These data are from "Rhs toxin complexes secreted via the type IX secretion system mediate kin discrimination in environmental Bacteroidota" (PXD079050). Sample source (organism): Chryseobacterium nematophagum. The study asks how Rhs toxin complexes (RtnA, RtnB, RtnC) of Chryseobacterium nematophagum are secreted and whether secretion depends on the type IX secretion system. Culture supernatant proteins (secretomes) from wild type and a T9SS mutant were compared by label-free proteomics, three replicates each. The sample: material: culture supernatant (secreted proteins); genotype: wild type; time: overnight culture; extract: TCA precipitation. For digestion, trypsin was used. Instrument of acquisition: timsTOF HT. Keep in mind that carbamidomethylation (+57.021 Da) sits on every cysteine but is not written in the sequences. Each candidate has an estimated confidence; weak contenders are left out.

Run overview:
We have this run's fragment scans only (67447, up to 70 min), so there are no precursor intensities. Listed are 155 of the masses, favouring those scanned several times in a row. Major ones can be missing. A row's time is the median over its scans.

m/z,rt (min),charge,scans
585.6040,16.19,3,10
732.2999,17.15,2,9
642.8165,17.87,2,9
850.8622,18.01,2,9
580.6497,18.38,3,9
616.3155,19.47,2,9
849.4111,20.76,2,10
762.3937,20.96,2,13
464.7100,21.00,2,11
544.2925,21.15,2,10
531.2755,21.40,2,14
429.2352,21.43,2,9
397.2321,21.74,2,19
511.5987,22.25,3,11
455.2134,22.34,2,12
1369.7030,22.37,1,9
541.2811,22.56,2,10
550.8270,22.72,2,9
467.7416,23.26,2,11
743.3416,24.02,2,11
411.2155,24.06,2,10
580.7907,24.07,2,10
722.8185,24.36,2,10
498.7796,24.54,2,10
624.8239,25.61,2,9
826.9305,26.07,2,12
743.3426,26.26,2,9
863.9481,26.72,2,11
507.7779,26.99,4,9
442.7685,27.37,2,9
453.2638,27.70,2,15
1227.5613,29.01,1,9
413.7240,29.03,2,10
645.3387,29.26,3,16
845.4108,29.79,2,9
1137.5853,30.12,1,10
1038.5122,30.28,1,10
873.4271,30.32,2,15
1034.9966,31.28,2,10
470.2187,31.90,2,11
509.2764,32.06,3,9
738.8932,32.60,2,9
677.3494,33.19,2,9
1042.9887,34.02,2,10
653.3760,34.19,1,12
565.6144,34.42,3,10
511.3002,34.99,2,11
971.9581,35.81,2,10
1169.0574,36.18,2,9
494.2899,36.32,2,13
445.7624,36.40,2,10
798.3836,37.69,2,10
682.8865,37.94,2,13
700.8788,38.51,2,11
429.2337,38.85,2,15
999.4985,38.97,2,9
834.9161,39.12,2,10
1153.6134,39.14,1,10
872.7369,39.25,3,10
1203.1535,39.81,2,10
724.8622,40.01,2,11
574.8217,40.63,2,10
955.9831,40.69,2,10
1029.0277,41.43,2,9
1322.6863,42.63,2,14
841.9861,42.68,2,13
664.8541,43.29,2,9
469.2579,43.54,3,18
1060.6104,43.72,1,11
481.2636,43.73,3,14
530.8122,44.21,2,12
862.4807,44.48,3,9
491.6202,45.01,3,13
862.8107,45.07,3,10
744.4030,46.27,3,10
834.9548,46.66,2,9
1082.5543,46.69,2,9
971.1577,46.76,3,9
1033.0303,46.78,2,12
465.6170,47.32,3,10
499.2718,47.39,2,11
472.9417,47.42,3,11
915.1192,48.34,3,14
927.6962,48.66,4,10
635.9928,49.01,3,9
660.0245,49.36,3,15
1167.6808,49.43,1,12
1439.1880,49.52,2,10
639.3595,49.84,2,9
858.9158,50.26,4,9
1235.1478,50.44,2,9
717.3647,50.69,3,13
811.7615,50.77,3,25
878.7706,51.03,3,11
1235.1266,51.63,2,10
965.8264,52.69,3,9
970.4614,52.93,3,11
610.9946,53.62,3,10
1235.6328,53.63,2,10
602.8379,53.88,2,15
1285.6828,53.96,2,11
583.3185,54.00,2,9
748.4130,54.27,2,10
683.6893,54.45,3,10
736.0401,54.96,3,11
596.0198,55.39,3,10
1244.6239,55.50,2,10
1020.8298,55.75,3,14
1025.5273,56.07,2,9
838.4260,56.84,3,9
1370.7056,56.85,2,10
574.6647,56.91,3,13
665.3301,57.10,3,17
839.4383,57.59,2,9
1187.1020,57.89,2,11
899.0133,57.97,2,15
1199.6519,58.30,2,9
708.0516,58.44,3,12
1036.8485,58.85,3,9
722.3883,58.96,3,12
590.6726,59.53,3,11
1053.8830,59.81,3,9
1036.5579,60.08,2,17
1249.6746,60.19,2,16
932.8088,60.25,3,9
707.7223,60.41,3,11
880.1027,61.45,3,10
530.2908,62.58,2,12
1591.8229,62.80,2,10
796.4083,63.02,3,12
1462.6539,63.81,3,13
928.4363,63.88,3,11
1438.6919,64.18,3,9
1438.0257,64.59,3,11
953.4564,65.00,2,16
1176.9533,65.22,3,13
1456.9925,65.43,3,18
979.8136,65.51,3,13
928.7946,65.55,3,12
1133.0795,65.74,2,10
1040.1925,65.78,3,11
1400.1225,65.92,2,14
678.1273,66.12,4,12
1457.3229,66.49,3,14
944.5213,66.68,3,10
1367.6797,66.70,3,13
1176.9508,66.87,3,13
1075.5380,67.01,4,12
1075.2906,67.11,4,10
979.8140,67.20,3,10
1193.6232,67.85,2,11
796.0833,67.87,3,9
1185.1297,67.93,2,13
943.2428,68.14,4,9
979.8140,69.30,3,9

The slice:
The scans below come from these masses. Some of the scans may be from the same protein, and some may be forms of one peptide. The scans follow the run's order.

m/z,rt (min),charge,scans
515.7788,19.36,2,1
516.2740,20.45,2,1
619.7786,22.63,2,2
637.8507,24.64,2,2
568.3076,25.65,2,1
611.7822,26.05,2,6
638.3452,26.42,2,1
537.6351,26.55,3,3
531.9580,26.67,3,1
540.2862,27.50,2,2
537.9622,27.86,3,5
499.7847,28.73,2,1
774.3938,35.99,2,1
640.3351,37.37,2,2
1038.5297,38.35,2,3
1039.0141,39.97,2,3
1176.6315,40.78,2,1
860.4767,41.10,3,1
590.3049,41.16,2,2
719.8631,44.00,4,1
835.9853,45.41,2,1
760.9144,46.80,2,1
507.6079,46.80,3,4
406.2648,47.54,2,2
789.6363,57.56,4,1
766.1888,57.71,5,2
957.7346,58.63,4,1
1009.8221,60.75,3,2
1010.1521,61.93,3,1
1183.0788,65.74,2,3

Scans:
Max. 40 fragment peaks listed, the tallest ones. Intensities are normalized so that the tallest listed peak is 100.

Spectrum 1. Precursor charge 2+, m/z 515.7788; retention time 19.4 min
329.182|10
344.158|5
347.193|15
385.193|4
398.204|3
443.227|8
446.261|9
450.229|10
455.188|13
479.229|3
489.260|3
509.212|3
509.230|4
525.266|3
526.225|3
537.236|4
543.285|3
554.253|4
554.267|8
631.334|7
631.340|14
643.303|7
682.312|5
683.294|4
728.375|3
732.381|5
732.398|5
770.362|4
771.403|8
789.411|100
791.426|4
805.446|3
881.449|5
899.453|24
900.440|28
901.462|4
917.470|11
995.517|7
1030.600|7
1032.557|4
Labelled peaks:
347.193 y3 +EAK
446.261 y4 +V
631.340 y6 +NA
789.411 y8 +GT
917.470 y9 +Q
329.182 y3-H2O
771.403 y8-H2O
899.453 y9-H2O
900.440 y9-NH3
450.229 y9-H2O^2+
344.158 internal GTNA
First choice: LQGTNAVEAK
Chance of being right: 99%
From: Succinate--CoA ligase [ADP-forming] subunit beta (sucC, A0A3M7L5H1)

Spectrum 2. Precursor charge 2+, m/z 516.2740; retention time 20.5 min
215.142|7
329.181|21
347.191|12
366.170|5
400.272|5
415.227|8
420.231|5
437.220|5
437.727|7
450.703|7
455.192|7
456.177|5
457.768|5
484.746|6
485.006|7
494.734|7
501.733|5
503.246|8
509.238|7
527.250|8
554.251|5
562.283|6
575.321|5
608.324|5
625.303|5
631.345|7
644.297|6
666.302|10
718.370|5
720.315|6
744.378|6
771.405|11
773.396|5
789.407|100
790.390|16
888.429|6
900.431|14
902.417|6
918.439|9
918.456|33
Compared with scan 1, the neutral mass is about 0.99 Da heavier. Recurring here: scan 1's y3, y6 and y8. Moved by the same mass: that scan's y9 to 918.456.
Labelled peaks:
347.191 y3 +EAK
631.345 y6 +NAV
789.407 y8 +GT
918.456 y9 +Q[Deamidated]
329.181 y3-H2O
771.405 y8-H2O
900.431 y9-H2O
215.142 a2
First choice: LQ[Deamidated]GTNAVEAK
Chance of being right: 80%
From: Succinate--CoA ligase [ADP-forming] subunit beta (sucC, A0A3M7L5H1), if the peptide is right

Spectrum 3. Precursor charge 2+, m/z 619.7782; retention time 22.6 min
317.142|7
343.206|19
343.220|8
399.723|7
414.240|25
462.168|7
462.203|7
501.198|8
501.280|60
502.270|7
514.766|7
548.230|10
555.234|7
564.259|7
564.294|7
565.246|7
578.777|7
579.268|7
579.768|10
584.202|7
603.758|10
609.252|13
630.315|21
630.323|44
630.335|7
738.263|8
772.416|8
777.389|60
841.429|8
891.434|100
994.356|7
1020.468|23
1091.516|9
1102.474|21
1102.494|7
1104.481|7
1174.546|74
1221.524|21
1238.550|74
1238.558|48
Labelled peaks:
343.206 y3 +PAR
414.240 y4 +A
501.280 y5 +S
630.323 y6 +E
777.389 y7 +F
891.434 y8 +N
1020.468 y9 +E
1091.516 y10 +A
462.168 b4
738.263 b6 +FE
1238.550 parent
462.203 internal AENF
First choice: M[Oxidation]AENFESAPAR
Chance of being right: 99%
From: Uncharacterized protein (D1632_00015, A0A3M7LF57)

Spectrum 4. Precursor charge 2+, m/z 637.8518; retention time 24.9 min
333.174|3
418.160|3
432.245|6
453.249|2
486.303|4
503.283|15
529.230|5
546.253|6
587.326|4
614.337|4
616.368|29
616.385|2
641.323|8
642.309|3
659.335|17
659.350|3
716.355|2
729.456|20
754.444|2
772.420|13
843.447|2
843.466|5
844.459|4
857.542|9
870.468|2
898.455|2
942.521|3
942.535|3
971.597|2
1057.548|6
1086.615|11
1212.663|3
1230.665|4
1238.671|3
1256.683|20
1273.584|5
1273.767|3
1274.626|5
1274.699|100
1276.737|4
Labelled peaks:
333.174 y3 +DAK
432.245 y4 +V
503.283 y5 +A
616.368 y6 +I
729.456 y7 +I
857.542 y8 +K
971.597 y9 +N
486.303 y9^2+
1086.615 y10 +D
587.326 y11^2+ +S
418.160 b4
546.253 b5 +K
659.335 b6 +I
772.420 b7 +I
843.466 b8 +A
942.521 b9 +V
1057.548 b10 +D
529.230 b5-NH3
641.323 b6-H2O
642.309 b6-NH3
1274.699 parent
First choice: TSDNKIIAVDAK
Chance of being right: 99%
From: Succinate--CoA ligase [ADP-forming] subunit beta (sucC, A0A3M7L5H1)

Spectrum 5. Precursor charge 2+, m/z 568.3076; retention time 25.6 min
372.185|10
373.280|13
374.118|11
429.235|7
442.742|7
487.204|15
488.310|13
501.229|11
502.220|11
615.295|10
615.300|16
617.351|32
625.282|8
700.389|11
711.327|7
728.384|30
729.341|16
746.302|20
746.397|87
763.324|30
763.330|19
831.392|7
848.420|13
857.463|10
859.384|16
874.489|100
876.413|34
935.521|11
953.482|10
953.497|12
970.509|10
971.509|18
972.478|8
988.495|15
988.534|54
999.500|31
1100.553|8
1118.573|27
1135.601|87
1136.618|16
Labelled peaks:
373.280 y3 +LIK
488.310 y4 +D
617.351 y5 +E
746.397 y6 +E
874.489 y7 +K
988.534 y8 +N
763.324 b6
876.413 b7 +L
728.384 y6-H2O
857.463 y7-NH3
429.235 y7-NH3^2+
971.509 y8-NH3
746.302 b6-NH3
859.384 b7-NH3
972.478 b8-NH3
848.420 a7
1135.601 parent
374.118 internal EED
487.204 internal EEDL
501.229 internal NKEE
First choice: FNKEEDLIK
Chance of being right: 99%
From: Uncharacterized protein (D1632_00015, A0A3M7LF57)

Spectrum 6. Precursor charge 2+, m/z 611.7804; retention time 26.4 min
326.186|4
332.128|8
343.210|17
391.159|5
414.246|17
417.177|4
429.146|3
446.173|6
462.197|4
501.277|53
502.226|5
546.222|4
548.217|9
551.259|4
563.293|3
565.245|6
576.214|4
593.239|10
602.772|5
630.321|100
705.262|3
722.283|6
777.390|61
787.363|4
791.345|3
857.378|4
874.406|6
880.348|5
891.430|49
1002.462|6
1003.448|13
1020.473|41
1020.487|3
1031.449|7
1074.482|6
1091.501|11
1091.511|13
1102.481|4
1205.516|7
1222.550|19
Relative to scan 3, this peptide measures about 16.00 Da lighter. The peaks in common include that scan's y3, y4, y5, y6, y7, y8, y9 and y10. Shifted by that mass: that scan's b4 to 446.173, b6 to 722.283.
Labelled peaks:
343.210 y3 +PAR
414.246 y4 +A
501.277 y5 +S
630.321 y6 +E
777.390 y7 +F
891.430 y8 +N
1020.473 y9 +E
1091.511 y10 +A
332.128 b3 +MAE
446.173 b4 +N
593.239 b5 +F
722.283 b6 +E
880.348 b8 +SA
326.186 y3-NH3
874.406 y8-NH3
1002.462 y9-H2O
1003.448 y9-NH3
502.226 y9-NH3^2+
1074.482 y10-NH3
429.146 b4-NH3
576.214 b5-NH3
705.262 b6-NH3
565.245 a5
602.772 parent-H2O^2+
1222.550 parent
391.159 internal ENF
462.197 internal AENF
First choice: MAENFESAPAR
Chance of being right: 99%
From: Uncharacterized protein (D1632_00015, A0A3M7LF57)

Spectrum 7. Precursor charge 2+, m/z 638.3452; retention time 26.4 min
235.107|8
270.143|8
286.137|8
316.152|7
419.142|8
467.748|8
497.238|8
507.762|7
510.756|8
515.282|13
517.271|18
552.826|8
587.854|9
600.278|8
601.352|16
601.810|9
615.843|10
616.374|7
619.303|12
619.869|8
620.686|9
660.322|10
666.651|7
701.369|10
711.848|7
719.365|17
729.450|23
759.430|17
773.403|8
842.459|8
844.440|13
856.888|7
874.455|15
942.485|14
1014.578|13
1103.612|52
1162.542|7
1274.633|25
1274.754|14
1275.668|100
Against scan 4, this peptide measures about 0.99 Da heavier. The peaks in common include that scan's y6 and y7. Shifted by that mass: that scan's b4 to 419.142, b6 to 660.322, b7 to 773.403, b8 to 844.440.
Labelled peaks:
616.374 y6
729.450 y7 +I
419.142 b4
660.322 b6 +KI
773.403 b7 +I
844.440 b8 +A
316.152 y3-NH3
First choice: TSDN[Deamidated]KIIAVDAK
Chance of being right: 80%
From: Succinate--CoA ligase [ADP-forming] subunit beta (sucC, A0A3M7L5H1), if the peptide is right

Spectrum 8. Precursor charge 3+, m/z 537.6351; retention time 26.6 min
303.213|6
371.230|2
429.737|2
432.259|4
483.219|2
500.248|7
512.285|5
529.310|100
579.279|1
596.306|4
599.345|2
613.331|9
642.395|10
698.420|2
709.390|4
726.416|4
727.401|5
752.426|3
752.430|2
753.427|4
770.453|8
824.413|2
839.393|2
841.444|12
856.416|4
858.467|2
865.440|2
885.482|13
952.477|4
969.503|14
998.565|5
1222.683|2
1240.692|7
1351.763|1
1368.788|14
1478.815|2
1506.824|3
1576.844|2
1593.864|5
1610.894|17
Labelled peaks:
303.213 y2 +KR
432.259 y3 +E
529.310 y4 +P
642.395 y5 +I
770.453 y6 +Q
885.482 y7 +D
998.565 y8 +I
1240.692 y10 +EI
1368.788 y11 +K
500.248 b4
613.331 b5 +I
726.416 b6 +I
841.444 b7 +D
969.503 b8 +Q
512.285 y4-NH3
753.427 y6-NH3
1222.683 y10-H2O
1351.763 y11-NH3
483.219 b4-NH3
596.306 b5-NH3
709.390 b6-NH3
824.413 b7-NH3
952.477 b8-NH3
698.420 a6
1610.894 parent
371.230 internal KEI
First choice: NQKEIIDQIPEKR
Chance of being right: 99%
From: Uncharacterized protein (D1632_00015, A0A3M7LF57)

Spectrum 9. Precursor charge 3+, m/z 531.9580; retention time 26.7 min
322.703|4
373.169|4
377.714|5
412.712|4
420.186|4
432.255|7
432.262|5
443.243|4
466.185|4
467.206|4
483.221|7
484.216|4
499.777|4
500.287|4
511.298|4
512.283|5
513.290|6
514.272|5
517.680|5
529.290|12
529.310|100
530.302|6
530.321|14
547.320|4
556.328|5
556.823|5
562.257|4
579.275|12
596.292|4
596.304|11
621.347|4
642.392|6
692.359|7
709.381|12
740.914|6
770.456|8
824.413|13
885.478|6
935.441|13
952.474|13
Relative to scan 8, the neutral mass is about 17.03 Da lighter. Recurring here: scan 8's y3, y4, y5, y6 and y7. Moved by the same mass: scan 8's b4 to 483.221, b5 to 596.304, b6 to 709.381, b7 to 824.413, b8 to 952.474.
Labelled peaks:
432.255 y3 +EKR
529.310 y4 +P
642.392 y5 +I
770.456 y6 +Q
885.478 y7 +D
443.243 y7^2+
556.328 y9^2+ +II
483.221 b4
596.304 b5 +I
709.381 b6 +I
824.413 b7 +D
412.712 b7^2+
952.474 b8 +Q
511.298 y4-H2O
512.283 y4-NH3
547.320 y9-H2O^2+
579.275 b5-NH3
692.359 b6-NH3
935.441 b8-NH3
First choice: N[Ammonia-loss]QKEIIDQIPEKR
Chance of being right: 50%
Competing matches: NQ[Ammonia-loss]KEIIDQIPEKR, 20%
Localization is not certain.
From: Uncharacterized protein (D1632_00015, A0A3M7LF57), if the peptide is right

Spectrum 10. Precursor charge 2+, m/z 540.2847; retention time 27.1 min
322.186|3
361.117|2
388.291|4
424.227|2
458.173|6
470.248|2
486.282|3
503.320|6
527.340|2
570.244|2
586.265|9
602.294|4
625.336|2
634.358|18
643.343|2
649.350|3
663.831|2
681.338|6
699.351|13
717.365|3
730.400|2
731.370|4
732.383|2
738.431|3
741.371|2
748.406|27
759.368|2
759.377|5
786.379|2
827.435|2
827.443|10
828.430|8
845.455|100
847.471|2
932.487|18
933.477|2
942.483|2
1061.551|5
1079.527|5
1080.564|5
Labelled peaks:
388.291 y3 +KLK
503.320 y4 +D
634.358 y5 +M
748.406 y6 +N
845.455 y7 +P
932.487 y8 +S
730.400 y6-H2O
731.370 y6-NH3
827.443 y7-H2O
828.430 y7-NH3
361.117 internal NMD
458.173 internal PNMD
586.265 internal PNMDK
699.351 internal PNMDKL
First choice: FSPNMDKLK
Chance of being right: 99%
From: Succinate--CoA ligase [ADP-forming] subunit beta (sucC, A0A3M7L5H1)

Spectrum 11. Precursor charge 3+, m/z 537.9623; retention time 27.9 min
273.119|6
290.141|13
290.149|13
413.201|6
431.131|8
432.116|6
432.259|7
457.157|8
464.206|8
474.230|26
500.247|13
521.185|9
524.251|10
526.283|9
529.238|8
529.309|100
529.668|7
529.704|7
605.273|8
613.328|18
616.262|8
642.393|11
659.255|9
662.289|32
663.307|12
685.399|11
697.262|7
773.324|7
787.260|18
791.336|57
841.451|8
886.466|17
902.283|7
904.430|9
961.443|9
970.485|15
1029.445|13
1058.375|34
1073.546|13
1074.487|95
Against scan 8, this peptide measures about 0.98 Da heavier. Shared peaks include scan 8's b4, b5, b7, y3, y4 and y5. Moved by the same mass: that scan's b8 to 970.485, y7 to 886.466.
Labelled peaks:
432.259 y3 +EKR
529.309 y4 +P
642.393 y5 +I
886.466 y7 +DQ[Deamidated]
500.247 b4
613.328 b5 +I
841.451 b7 +ID
970.485 b8 +Q[Deamidated]
First choice: NQKEIIDQ[Deamidated]IPEKR
Chance of being right: 99%
From: Uncharacterized protein (D1632_00015, A0A3M7LF57)

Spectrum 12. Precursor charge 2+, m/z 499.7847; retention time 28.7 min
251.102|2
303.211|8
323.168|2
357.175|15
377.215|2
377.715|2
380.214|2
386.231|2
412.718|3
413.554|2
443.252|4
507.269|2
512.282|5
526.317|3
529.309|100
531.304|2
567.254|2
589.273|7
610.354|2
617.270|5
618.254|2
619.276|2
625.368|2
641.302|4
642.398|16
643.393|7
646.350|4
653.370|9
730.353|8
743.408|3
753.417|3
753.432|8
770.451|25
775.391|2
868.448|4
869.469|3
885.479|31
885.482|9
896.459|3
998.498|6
Compared with scan 8, this peptide measures about 612.33 Da lighter. Recurring here: scan 8's y2, y4, y5, y6 and y7. Shifted by that mass: scan 8's b8 to 357.175 (b3 here).
Labelled peaks:
303.211 y2 +KR
529.309 y4 +PE
642.398 y5 +I
770.451 y6 +Q
885.479 y7 +D
443.252 y7^2+
357.175 b3 +IDQ
512.282 y4-NH3
625.368 y5-NH3
753.432 y6-NH3
377.215 y6-NH3^2+
868.448 y7-NH3
First choice: IDQIPEKR
Chance of being right: 99%
From: Uncharacterized protein (D1632_00015, A0A3M7LF57)

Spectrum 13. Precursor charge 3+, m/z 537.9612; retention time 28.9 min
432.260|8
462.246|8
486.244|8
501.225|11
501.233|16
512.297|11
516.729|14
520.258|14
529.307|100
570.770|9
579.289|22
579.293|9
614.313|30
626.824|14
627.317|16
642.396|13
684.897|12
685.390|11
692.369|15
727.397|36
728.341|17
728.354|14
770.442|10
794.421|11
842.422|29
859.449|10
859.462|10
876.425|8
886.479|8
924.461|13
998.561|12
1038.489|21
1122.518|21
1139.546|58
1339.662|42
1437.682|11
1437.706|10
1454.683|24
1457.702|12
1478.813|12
The same precursor as scan 11. A modification may sit on another residue here, which would move the fragments between the two sites. The peaks in common include scan 11's y3, y4 and y5.
Labelled peaks:
432.260 y3 +EKR
529.307 y4 +P
642.396 y5 +I
770.442 y6 +Q
998.561 y8 +ID
684.897 y11^2+ +KEI
501.233 b4
614.313 b5 +I
727.397 b6 +I
842.422 b7 +D
First choice: NQ[Deamidated]KEIIDQIPEKR
Chance of being right: 55%
Competing matches: N[Deamidated]QKEIIDQIPEKR, 45%
Localization is not certain.
From: Uncharacterized protein (D1632_00015, A0A3M7LF57)

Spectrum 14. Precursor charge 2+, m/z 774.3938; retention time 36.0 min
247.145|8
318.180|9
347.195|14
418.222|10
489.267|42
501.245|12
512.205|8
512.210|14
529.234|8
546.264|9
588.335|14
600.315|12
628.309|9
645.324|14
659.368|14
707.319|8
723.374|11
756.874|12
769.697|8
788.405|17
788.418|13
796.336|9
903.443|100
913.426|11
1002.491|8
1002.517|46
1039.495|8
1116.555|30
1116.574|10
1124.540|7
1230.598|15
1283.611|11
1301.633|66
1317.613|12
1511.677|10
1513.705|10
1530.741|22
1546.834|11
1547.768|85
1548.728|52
Labelled peaks:
347.195 y3 +AEK
418.222 y4 +A
489.267 y5 +A
588.335 y6 +V
659.368 y7 +A
788.418 y8 +E
903.443 y9 +D
1002.517 y10 +V
1116.555 y11 +N
1230.598 y12 +N
1301.633 y13 +A
247.145 b2 +FV
318.180 b3 +A
546.264 b5 +NN
645.324 b6 +V
1283.611 y13-H2O
529.234 b5-NH3
628.309 b6-NH3
1547.768 parent
First choice: FVANNVDEAVAAAEK
Chance of being right: 99%
From: Succinate--CoA ligase [ADP-forming] subunit beta (sucC, A0A3M7L5H1)

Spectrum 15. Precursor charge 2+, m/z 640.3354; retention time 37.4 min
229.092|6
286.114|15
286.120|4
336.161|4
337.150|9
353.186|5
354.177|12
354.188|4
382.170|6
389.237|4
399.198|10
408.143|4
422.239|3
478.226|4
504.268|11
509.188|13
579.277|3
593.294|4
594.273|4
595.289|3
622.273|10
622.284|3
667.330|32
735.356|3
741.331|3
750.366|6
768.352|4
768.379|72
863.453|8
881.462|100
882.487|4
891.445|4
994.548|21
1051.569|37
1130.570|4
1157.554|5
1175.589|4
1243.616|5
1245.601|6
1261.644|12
Labelled peaks:
389.237 y3 +EIK
504.268 y4 +D
667.330 y5 +Y
768.379 y6 +T
881.462 y7 +L
994.548 y8 +L
1051.569 y9 +G
229.092 b2 +NN
286.114 b3 +G
399.198 b4 +L
750.366 y6-H2O
863.453 y7-H2O
382.170 b4-NH3
408.143 internal YDE
509.188 internal TYDE
First choice: NNGLLTYDEIK
Chance of being right: 99%
From: Uncharacterized protein (D1632_00015, A0A3M7LF57)

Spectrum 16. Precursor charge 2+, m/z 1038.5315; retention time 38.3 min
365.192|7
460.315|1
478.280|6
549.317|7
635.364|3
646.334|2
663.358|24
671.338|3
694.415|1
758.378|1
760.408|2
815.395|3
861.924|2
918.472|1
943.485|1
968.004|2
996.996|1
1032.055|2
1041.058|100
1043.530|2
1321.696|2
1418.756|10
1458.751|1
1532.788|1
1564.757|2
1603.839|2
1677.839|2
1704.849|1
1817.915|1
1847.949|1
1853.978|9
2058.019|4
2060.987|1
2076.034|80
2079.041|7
Compared with scan 15, the neutral mass is about 796.39 Da heavier. Moved by the same mass: that scan's y6 to 1564.757 (y13 here), y7 to 1677.839 (y14 here), y9 to 1847.949 (y16 here).
Labelled peaks:
671.338 y5
758.378 y6 +S
815.395 y7 +G
943.485 y8 +K
1564.757 y13
1677.839 y14 +L
1847.949 y16 +GL
2076.034 parent
First choice: NNGLLTYDEIKGSPYYTK
Chance of being right: 90%
From: Uncharacterized protein (D1632_00015, A0A3M7LF57)

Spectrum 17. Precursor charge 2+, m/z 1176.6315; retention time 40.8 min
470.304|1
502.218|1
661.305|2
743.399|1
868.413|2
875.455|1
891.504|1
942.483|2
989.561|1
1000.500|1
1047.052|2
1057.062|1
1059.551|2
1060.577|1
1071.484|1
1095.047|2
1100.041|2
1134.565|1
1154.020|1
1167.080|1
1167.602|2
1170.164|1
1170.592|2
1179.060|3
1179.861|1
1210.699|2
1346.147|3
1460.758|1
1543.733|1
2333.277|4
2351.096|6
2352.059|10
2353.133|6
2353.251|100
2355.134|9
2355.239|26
Labelled peaks:
661.305 y6
875.455 y8 +TL
1059.551 y10 +AI
470.304 b4
743.399 b7 +ESG
1047.052 y20-H2O^2+
1460.758 b14-NH3
1095.047 b21-NH3^2+
1167.602 parent-H2O^2+
First choice: KIIDESGLNVHSAITLEEAANK
Chance of being right: 60%
From: Succinate--CoA ligase [ADP-forming] subunit beta (sucC, A0A3M7L5H1), if the peptide is right

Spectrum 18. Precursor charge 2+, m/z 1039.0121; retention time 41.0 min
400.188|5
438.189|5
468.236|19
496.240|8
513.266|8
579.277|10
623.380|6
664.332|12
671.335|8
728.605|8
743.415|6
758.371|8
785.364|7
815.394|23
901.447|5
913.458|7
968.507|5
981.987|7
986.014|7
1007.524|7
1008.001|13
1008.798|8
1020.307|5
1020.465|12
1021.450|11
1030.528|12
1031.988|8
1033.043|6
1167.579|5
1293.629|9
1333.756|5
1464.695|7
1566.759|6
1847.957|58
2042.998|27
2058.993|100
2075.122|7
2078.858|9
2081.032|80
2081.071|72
Compared with scan 16, this peptide measures about 0.96 Da heavier. Shared peaks include scan 16's y5, y6, y7 and y16.
Labelled peaks:
671.335 y5
758.371 y6 +S
815.394 y7 +G
1847.957 y16
981.987 y17^2+ +N[Deamidated]
400.188 b4
513.266 b5 +L
1021.450 b9
496.240 b5-NH3
First choice: NN[Deamidated]GLLTYDEIKGSPYYTK
Chance of being right: 90%
From: Uncharacterized protein (D1632_00015, A0A3M7LF57)

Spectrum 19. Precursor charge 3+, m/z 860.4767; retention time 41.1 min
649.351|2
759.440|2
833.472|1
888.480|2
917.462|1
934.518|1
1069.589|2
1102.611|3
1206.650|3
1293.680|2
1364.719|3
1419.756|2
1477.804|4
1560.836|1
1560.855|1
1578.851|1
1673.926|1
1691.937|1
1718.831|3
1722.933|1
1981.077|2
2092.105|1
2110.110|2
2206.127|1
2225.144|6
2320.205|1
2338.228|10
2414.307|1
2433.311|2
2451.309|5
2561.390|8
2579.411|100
Labelled peaks:
759.440 y7
888.480 y8 +E
1102.611 y10 +TL
1981.077 y19
2110.110 y20 +E
2225.144 y21 +D
2338.228 y22 +I
2451.309 y23 +I
1069.589 b10
1206.650 b11 +H
1293.680 b12 +S
1364.719 b13 +A
1477.804 b14 +I
1578.851 b15 +T
1691.937 b16 +L
2092.105 b20
2206.127 b21 +N
2433.311 b23 +KV
2320.205 y22-H2O
1560.836 b15-H2O
1673.926 b16-H2O
2579.411 parent
First choice: KIIDESGLNVHSAITLEEAANKVK
Chance of being right: 99%
From: Succinate--CoA ligase [ADP-forming] subunit beta (sucC, A0A3M7L5H1)

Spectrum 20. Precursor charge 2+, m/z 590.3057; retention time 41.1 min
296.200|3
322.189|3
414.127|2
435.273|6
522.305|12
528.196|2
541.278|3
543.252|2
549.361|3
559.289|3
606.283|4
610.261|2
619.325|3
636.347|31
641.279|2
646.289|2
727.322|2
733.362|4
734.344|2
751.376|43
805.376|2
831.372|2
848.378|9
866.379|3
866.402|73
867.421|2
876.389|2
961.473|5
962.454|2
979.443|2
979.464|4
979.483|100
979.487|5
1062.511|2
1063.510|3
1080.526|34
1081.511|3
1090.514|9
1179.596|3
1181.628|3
Labelled peaks:
322.189 y2 +FR
435.273 y3 +L
522.305 y4 +S
636.347 y5 +N
751.376 y6 +D
866.402 y7 +D
979.483 y8 +L
1080.526 y9 +T
619.325 y5-NH3
733.362 y6-H2O
734.344 y6-NH3
961.473 y8-H2O
962.454 y8-NH3
1063.510 y9-NH3
296.200 b3-H2O
641.279 b6-NH3
727.322 b7-H2O
1179.596 parent
First choice: VTLDDNSLFR
Chance of being right: 99%
From: Succinate--CoA ligase [ADP-forming] subunit beta (sucC, A0A3M7L5H1)

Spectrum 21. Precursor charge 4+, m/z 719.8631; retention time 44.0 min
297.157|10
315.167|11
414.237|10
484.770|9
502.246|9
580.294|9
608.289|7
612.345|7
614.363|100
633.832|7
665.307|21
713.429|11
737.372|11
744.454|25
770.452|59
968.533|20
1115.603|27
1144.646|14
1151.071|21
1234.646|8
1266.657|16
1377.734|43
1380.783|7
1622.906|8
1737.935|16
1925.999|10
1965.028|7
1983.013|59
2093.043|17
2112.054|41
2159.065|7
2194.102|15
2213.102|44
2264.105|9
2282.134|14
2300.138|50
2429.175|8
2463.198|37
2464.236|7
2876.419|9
Labelled peaks:
744.454 y6
1144.646 y10
1380.783 y12 +HV
1622.906 y14 +IE
1737.935 y15 +D
1925.999 y17 +GM
1983.013 y18 +G
2112.054 y19 +E
2213.102 y20 +T
2300.138 y21 +S
2463.198 y22 +Y
315.167 b3 +NTV
414.237 b4 +V
1965.028 y18-H2O
2282.134 y21-H2O
297.157 b3-H2O
2876.419 parent
First choice: NTVVYSTEGGMDIEHVAEVTPHLIHK
Chance of being right: 90%
From: Succinate--CoA ligase [ADP-forming] subunit beta (sucC, A0A3M7L5H1)

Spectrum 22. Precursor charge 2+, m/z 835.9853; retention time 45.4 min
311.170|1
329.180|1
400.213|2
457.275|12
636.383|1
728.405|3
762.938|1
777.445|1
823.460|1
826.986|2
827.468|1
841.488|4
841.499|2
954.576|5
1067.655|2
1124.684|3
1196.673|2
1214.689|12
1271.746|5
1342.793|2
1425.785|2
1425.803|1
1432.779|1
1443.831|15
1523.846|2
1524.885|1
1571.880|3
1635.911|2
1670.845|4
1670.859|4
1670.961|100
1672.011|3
Labelled peaks:
457.275 y4
728.405 y6 +RD
841.488 y7 +L
954.576 y8 +I
1067.655 y9 +I
1124.684 y10 +G
1271.746 y11 +F
636.383 y11^2+
1342.793 y12 +A
1443.831 y13 +T
1571.880 y14 +Q
329.180 b3 +VQT
400.213 b4 +A
1214.689 b11
1425.785 b13 +PN
762.938 b14^2+ +V
1425.803 y13-H2O
777.445 y14-H2O^2+
311.170 b3-H2O
1196.673 b11-H2O
826.986 parent-H2O^2+
827.468 parent-NH3^2+
1670.961 parent
First choice: VQTAFGIILRDPNVK
Chance of being right: 99%
From: Succinate--CoA ligase [ADP-forming] subunit beta (sucC, A0A3M7L5H1)

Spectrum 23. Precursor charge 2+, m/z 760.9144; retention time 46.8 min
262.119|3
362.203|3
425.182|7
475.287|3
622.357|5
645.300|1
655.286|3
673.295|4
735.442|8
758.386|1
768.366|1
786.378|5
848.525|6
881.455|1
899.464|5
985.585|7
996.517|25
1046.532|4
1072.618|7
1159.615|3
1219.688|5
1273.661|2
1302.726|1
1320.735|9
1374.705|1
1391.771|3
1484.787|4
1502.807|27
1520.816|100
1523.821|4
Labelled peaks:
362.203 y3 +NTK
475.287 y4 +L
622.357 y5 +F
735.442 y6 +L
848.525 y7 +I
985.585 y8 +H
1072.618 y9 +S
1219.688 y10 +F
1320.735 y11 +T
1391.771 y12 +A
673.295 b6
786.378 b7 +I
899.464 b8 +L
1046.532 b9 +F
1159.615 b10 +L
1273.661 b11 +N
1374.705 b12 +T
1302.726 y11-H2O
655.286 b6-H2O
768.366 b7-H2O
881.455 b8-H2O
645.300 a6
758.386 a7
1520.816 parent
First choice: EATFSHILFLNTK
Chance of being right: 99%
From: Uncharacterized protein (D1632_00015, A0A3M7LF57)

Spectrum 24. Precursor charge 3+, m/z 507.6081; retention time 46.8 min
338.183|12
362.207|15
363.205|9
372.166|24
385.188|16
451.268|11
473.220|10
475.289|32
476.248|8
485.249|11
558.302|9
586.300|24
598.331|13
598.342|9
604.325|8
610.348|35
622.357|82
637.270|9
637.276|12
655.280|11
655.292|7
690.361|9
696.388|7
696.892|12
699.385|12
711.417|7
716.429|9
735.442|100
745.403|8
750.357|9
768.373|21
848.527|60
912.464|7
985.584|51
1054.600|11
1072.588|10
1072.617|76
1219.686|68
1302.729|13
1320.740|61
The same neutral mass as scan 23, at another charge and at about the same time. Recurring here: that scan's y4, y5, y6, y7, y8, y9, y10 and y11.
Labelled peaks:
362.207 y3 +NTK
475.289 y4 +L
622.357 y5 +F
735.442 y6 +L
848.527 y7 +I
985.584 y8 +H
1072.617 y9 +S
1219.686 y10 +F
610.348 y10^2+
1320.740 y11 +T
696.388 y12^2+ +A
1054.600 y9-H2O
1302.729 y11-H2O
655.280 b6-H2O
768.373 b7-H2O
338.183 internal SHI
372.166 internal FSH
451.268 internal SHIL
476.248 internal FLNT
485.249 internal FSHI
First choice: EATFSHILFLNTK
Chance of being right: 99%
From: Uncharacterized protein (D1632_00015, A0A3M7LF57)

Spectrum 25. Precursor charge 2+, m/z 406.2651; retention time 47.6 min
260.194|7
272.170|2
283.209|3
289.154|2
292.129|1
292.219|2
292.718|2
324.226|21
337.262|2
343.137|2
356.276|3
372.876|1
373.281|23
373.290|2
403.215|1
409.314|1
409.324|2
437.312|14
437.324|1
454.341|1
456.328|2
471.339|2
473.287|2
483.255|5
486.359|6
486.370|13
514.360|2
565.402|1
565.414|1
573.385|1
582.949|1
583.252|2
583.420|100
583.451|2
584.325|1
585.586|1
Labelled peaks:
260.194 y2 +LK
373.281 y3 +L
486.370 y4 +I
583.420 y5 +P
324.226 internal LPI
437.312 internal LPIL
First choice: DLPILLK
Chance of being right: 90%
From: Ribosomal protein uS12 methylthiotransferase RimO (rimO, A0A3M7L9S9)

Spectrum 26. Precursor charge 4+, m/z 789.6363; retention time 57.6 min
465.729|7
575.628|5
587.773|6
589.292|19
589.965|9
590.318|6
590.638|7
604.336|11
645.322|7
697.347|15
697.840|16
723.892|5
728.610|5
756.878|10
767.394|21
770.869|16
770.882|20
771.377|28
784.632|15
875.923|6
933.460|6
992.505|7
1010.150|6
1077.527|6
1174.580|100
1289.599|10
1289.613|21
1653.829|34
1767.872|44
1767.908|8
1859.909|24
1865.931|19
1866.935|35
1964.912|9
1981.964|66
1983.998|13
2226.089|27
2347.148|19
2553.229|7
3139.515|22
Labelled peaks:
604.336 y5
767.394 y6 +Y
465.729 y7^2+ +Y
1077.527 y8 +F
1174.580 y9 +P
1289.599 y10 +D
697.347 b13^2+
770.869 b14^2+ +F
1653.829 b15 +L
1767.872 b16 +N
589.965 b16^3+
1866.935 b17 +V
1981.964 b18 +D
2226.089 b20 +PF
875.923 b16-NH3^2+
771.377 b14^2+ isotope
First choice: KAANSFAEDKPAYFLNVDPFYYIQTDK
Chance of being right: 90%
From: Uncharacterized protein (D1632_00015, A0A3M7LF57)

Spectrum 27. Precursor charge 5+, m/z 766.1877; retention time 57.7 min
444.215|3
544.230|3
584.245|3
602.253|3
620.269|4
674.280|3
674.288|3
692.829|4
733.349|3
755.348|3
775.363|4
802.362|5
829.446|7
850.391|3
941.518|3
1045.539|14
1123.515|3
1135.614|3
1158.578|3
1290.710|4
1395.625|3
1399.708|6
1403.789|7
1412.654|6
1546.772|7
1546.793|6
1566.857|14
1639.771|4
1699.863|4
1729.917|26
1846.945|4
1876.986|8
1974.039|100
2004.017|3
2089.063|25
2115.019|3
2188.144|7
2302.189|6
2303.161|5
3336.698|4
Labelled peaks:
1290.710 y11
1403.789 y12 +I
1566.857 y13 +Y
1729.917 y14 +Y
1876.986 y15 +F
1974.039 y16 +P
2089.063 y17 +D
2188.144 y18 +V
2302.189 y19 +N
3336.698 y28
1412.654 b13
1639.771 b15 +LN
674.280 b7-NH3
1395.625 b13-NH3
First choice: AANSFAEDKPAYFLNVDPFYYIQTDKGFIKEPK
Chance of being right: 90%
From: Uncharacterized protein (D1632_00015, A0A3M7LF57)
Apparently also in the isolation window: EAGNFTISLEGTEGLFSNGQAIYLYDKK, charge 4, m/z 767.13; its peaks: b6 620.269, b7 733.349, y6 829.446, y13 1546.793, y18 2004.017

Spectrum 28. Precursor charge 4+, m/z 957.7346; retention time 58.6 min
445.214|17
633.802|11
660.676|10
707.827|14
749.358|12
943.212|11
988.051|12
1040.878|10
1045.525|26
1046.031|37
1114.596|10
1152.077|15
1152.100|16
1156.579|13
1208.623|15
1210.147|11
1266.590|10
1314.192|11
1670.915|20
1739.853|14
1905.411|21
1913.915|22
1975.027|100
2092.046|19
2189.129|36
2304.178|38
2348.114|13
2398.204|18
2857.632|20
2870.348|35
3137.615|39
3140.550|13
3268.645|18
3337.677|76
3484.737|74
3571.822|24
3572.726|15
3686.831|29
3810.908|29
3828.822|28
Against scan 27, the neutral mass is about 1.01 Da heavier. Moved by the same mass: scan 27's y16 to 1975.027, y18 to 2189.129, y28 to 3337.677.
Labelled peaks:
1975.027 y16
1045.525 y17^2+ +D
2189.129 y18 +V
1152.077 y19^2+ +N
1208.623 y20^2+ +L
3137.615 y26
3337.677 y28 +AE
3484.737 y29 +F
3571.822 y30 +S
2398.204 y20-H2O
1046.031 y17^2+ isotope
First choice: AANSFAEDKPAYFLNVDPFYYIQ[Deamidated]TDKGFIKEPK
Chance of being right: 50%
From: Uncharacterized protein (D1632_00015, A0A3M7LF57), if the peptide is right

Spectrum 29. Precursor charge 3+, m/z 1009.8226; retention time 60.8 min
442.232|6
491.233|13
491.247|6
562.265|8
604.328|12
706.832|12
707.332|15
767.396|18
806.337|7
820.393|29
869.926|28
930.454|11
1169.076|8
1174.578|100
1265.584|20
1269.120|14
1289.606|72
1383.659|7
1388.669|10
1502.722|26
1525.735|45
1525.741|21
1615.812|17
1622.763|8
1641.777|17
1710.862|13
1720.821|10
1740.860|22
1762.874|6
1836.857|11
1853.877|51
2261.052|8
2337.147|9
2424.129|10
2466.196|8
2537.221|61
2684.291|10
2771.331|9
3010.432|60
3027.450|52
Relative to scan 26, this peptide measures about 128.07 Da lighter. Shared peaks include scan 26's y5, y6, y9 and y10. Shifted by that mass, divided by the ion's charge: that scan's b14^2+ to 706.832 (b13^2+ here), b15 to 1525.735 (b14 here), b18 to 1853.877 (b17 here).
Labelled peaks:
491.247 y4
604.328 y5 +I
767.396 y6 +Y
930.454 y7 +Y
1174.578 y9 +PF
1289.606 y10 +D
1388.669 y11 +V
1502.722 y12 +N
1615.812 y13 +L
1762.874 y14 +F
2337.147 y19
1169.076 y19^2+
2466.196 y20 +E
2684.291 y22 +FA
2771.331 y23 +S
491.233 b5
562.265 b6 +A
806.337 b8 +ED
1265.584 b12
706.832 b13^2+ +F
1525.735 b14 +L
820.393 b15^2+ +N
869.926 b16^2+ +V
1853.877 b17 +D
2261.052 b20 +PFY
2424.129 b21 +Y
2537.221 b22 +I
1269.120 b22^2+
1383.659 b24^2+ +QT
1622.763 b15-NH3
1720.821 b16-H2O
1836.857 b17-NH3
3027.450 parent
442.232 internal LNVD
707.332 b13^2+ isotope
First choice: AANSFAEDKPAYFLNVDPFYYIQTDK
Chance of being right: 99%
From: Uncharacterized protein (D1632_00015, A0A3M7LF57)

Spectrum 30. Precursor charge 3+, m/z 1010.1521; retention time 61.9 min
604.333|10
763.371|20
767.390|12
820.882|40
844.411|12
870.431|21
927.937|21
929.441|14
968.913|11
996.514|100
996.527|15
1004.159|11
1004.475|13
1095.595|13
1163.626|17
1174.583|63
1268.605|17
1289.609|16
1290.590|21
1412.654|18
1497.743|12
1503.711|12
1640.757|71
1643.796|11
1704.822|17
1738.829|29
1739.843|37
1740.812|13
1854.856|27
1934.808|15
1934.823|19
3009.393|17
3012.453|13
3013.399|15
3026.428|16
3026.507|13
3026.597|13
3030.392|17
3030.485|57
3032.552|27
Compared with scan 29, this peptide measures about 0.99 Da heavier. Shared peaks include scan 29's y5, y6, y9 and y10. Shifted by that mass, divided by the ion's charge: scan 29's b15^2+ to 820.882, b16^2+ to 870.431, b17 to 1854.856, y12 to 1503.711.
Labelled peaks:
604.333 y5
767.390 y6 +Y
1174.583 y9 +PFY
1289.609 y10 +D
1503.711 y12 +N[Deamidated]V
1412.654 b13
763.371 b14^2+ +L
1640.757 b15 +N[Deamidated]
820.882 b15^2+
1739.843 b16 +V
870.431 b16^2+
1854.856 b17 +D
927.937 b17^2+
1004.159 parent-H2O^3+
1004.475 parent-NH3^3+
First choice: AANSFAEDKPAYFLN[Deamidated]VDPFYYIQTDK
Chance of being right: 90%
From: Uncharacterized protein (D1632_00015, A0A3M7LF57)

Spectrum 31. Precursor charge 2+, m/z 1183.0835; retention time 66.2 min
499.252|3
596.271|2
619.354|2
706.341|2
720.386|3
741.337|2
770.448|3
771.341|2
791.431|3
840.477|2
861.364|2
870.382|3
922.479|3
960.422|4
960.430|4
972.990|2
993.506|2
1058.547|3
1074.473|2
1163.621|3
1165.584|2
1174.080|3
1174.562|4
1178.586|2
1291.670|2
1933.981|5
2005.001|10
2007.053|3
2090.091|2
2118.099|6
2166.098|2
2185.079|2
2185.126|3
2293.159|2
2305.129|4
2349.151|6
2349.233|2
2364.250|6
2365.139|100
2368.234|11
Labelled peaks:
619.354 y5
720.386 y6 +T
791.431 y7 +A
922.479 y8 +M
993.506 y9 +A
1163.621 y11 +GL
1291.670 y13 +GA
499.252 b5
861.364 b8 +ACM
960.430 b9 +V
1074.473 b10 +N
1174.080 parent-H2O^2+
1174.562 parent-NH3^2+
2365.139 parent
First choice: LDGNVACMVNGAGLAMATMDIIK
Chance of being right: 90%
From: Succinate--CoA ligase [ADP-forming] subunit beta (sucC, A0A3M7L5H1)

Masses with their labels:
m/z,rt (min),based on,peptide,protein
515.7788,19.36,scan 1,LQGTNAVEAK,sucC
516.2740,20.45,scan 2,LQ[Deamidated]GTNAVEAK (uncertain),"sucC, if the peptide is right"
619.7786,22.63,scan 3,M[Oxidation]AENFESAPAR,Uncharacterized protein (A0A3M7LF57)
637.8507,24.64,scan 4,TSDNKIIAVDAK,sucC
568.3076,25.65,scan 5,FNKEEDLIK,Uncharacterized protein (A0A3M7LF57)
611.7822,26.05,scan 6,MAENFESAPAR,Uncharacterized protein (A0A3M7LF57)
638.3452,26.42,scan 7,TSDN[Deamidated]KIIAVDAK (uncertain),"sucC, if the peptide is right"
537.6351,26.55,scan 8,NQKEIIDQIPEKR,Uncharacterized protein (A0A3M7LF57)
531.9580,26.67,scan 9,N[Ammonia-loss]QKEIIDQIPEKR (uncertain),"Uncharacterized protein (A0A3M7LF57), if the peptide is right"
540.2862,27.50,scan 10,FSPNMDKLK,sucC
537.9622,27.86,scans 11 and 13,NQKEIIDQ[Deamidated]IPEKR,Uncharacterized protein (A0A3M7LF57)
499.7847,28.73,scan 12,IDQIPEKR,Uncharacterized protein (A0A3M7LF57)
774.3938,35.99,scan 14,FVANNVDEAVAAAEK,sucC
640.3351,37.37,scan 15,NNGLLTYDEIK,Uncharacterized protein (A0A3M7LF57)
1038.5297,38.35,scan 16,NNGLLTYDEIKGSPYYTK,Uncharacterized protein (A0A3M7LF57)
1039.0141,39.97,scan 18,NN[Deamidated]GLLTYDEIKGSPYYTK,Uncharacterized protein (A0A3M7LF57)
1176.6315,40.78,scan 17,KIIDESGLNVHSAITLEEAANK (uncertain),"sucC, if the peptide is right"
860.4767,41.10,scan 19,KIIDESGLNVHSAITLEEAANKVK,sucC
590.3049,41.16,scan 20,VTLDDNSLFR,sucC
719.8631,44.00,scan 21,NTVVYSTEGGMDIEHVAEVTPHLIHK,sucC
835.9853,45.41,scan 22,VQTAFGIILRDPNVK,sucC
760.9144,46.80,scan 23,EATFSHILFLNTK,Uncharacterized protein (A0A3M7LF57)
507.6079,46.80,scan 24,EATFSHILFLNTK,Uncharacterized protein (A0A3M7LF57)
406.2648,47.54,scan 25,DLPILLK,rimO
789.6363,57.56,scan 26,KAANSFAEDKPAYFLNVDPFYYIQTDK,Uncharacterized protein (A0A3M7LF57)
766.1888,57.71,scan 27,AANSFAEDKPAYFLNVDPFYYIQTDKGFIKEPK,Uncharacterized protein (A0A3M7LF57)
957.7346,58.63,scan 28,AANSFAEDKPAYFLNVDPFYYIQ[Deamidated]TDKGFIKEPK (uncertain),"Uncharacterized protein (A0A3M7LF57), if the peptide is right"
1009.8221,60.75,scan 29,AANSFAEDKPAYFLNVDPFYYIQTDK,Uncharacterized protein (A0A3M7LF57)
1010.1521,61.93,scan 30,AANSFAEDKPAYFLN[Deamidated]VDPFYYIQTDK,Uncharacterized protein (A0A3M7LF57)
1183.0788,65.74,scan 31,LDGNVACMVNGAGLAMATMDIIK,sucC

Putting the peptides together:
- Scans 1, 4, 10, 14, 19, 20, 21, 22 and 31: 9 peptides of Succinate--CoA ligase [ADP-forming] subunit beta (sucC, A0A3M7L5H1). These scans cover residues 23-37, 66-74, 130-155, 213-234, 264-286, 307-321 and 359-392 of its 396 residues. Scans 2, 7 and 17 may belong here too.
- Scans 3, 5, 6, 8, 11, 12, 13, 15, 16, 18, 23, 24, 26, 27, 29 and 30: 10 peptides of Uncharacterized protein (D1632_00015, A0A3M7LF57). These scans cover residues 47-64, 71-81, 103-115, 154-200 and 214-222 of its 230 residues. Scans 9 and 28 may belong here too.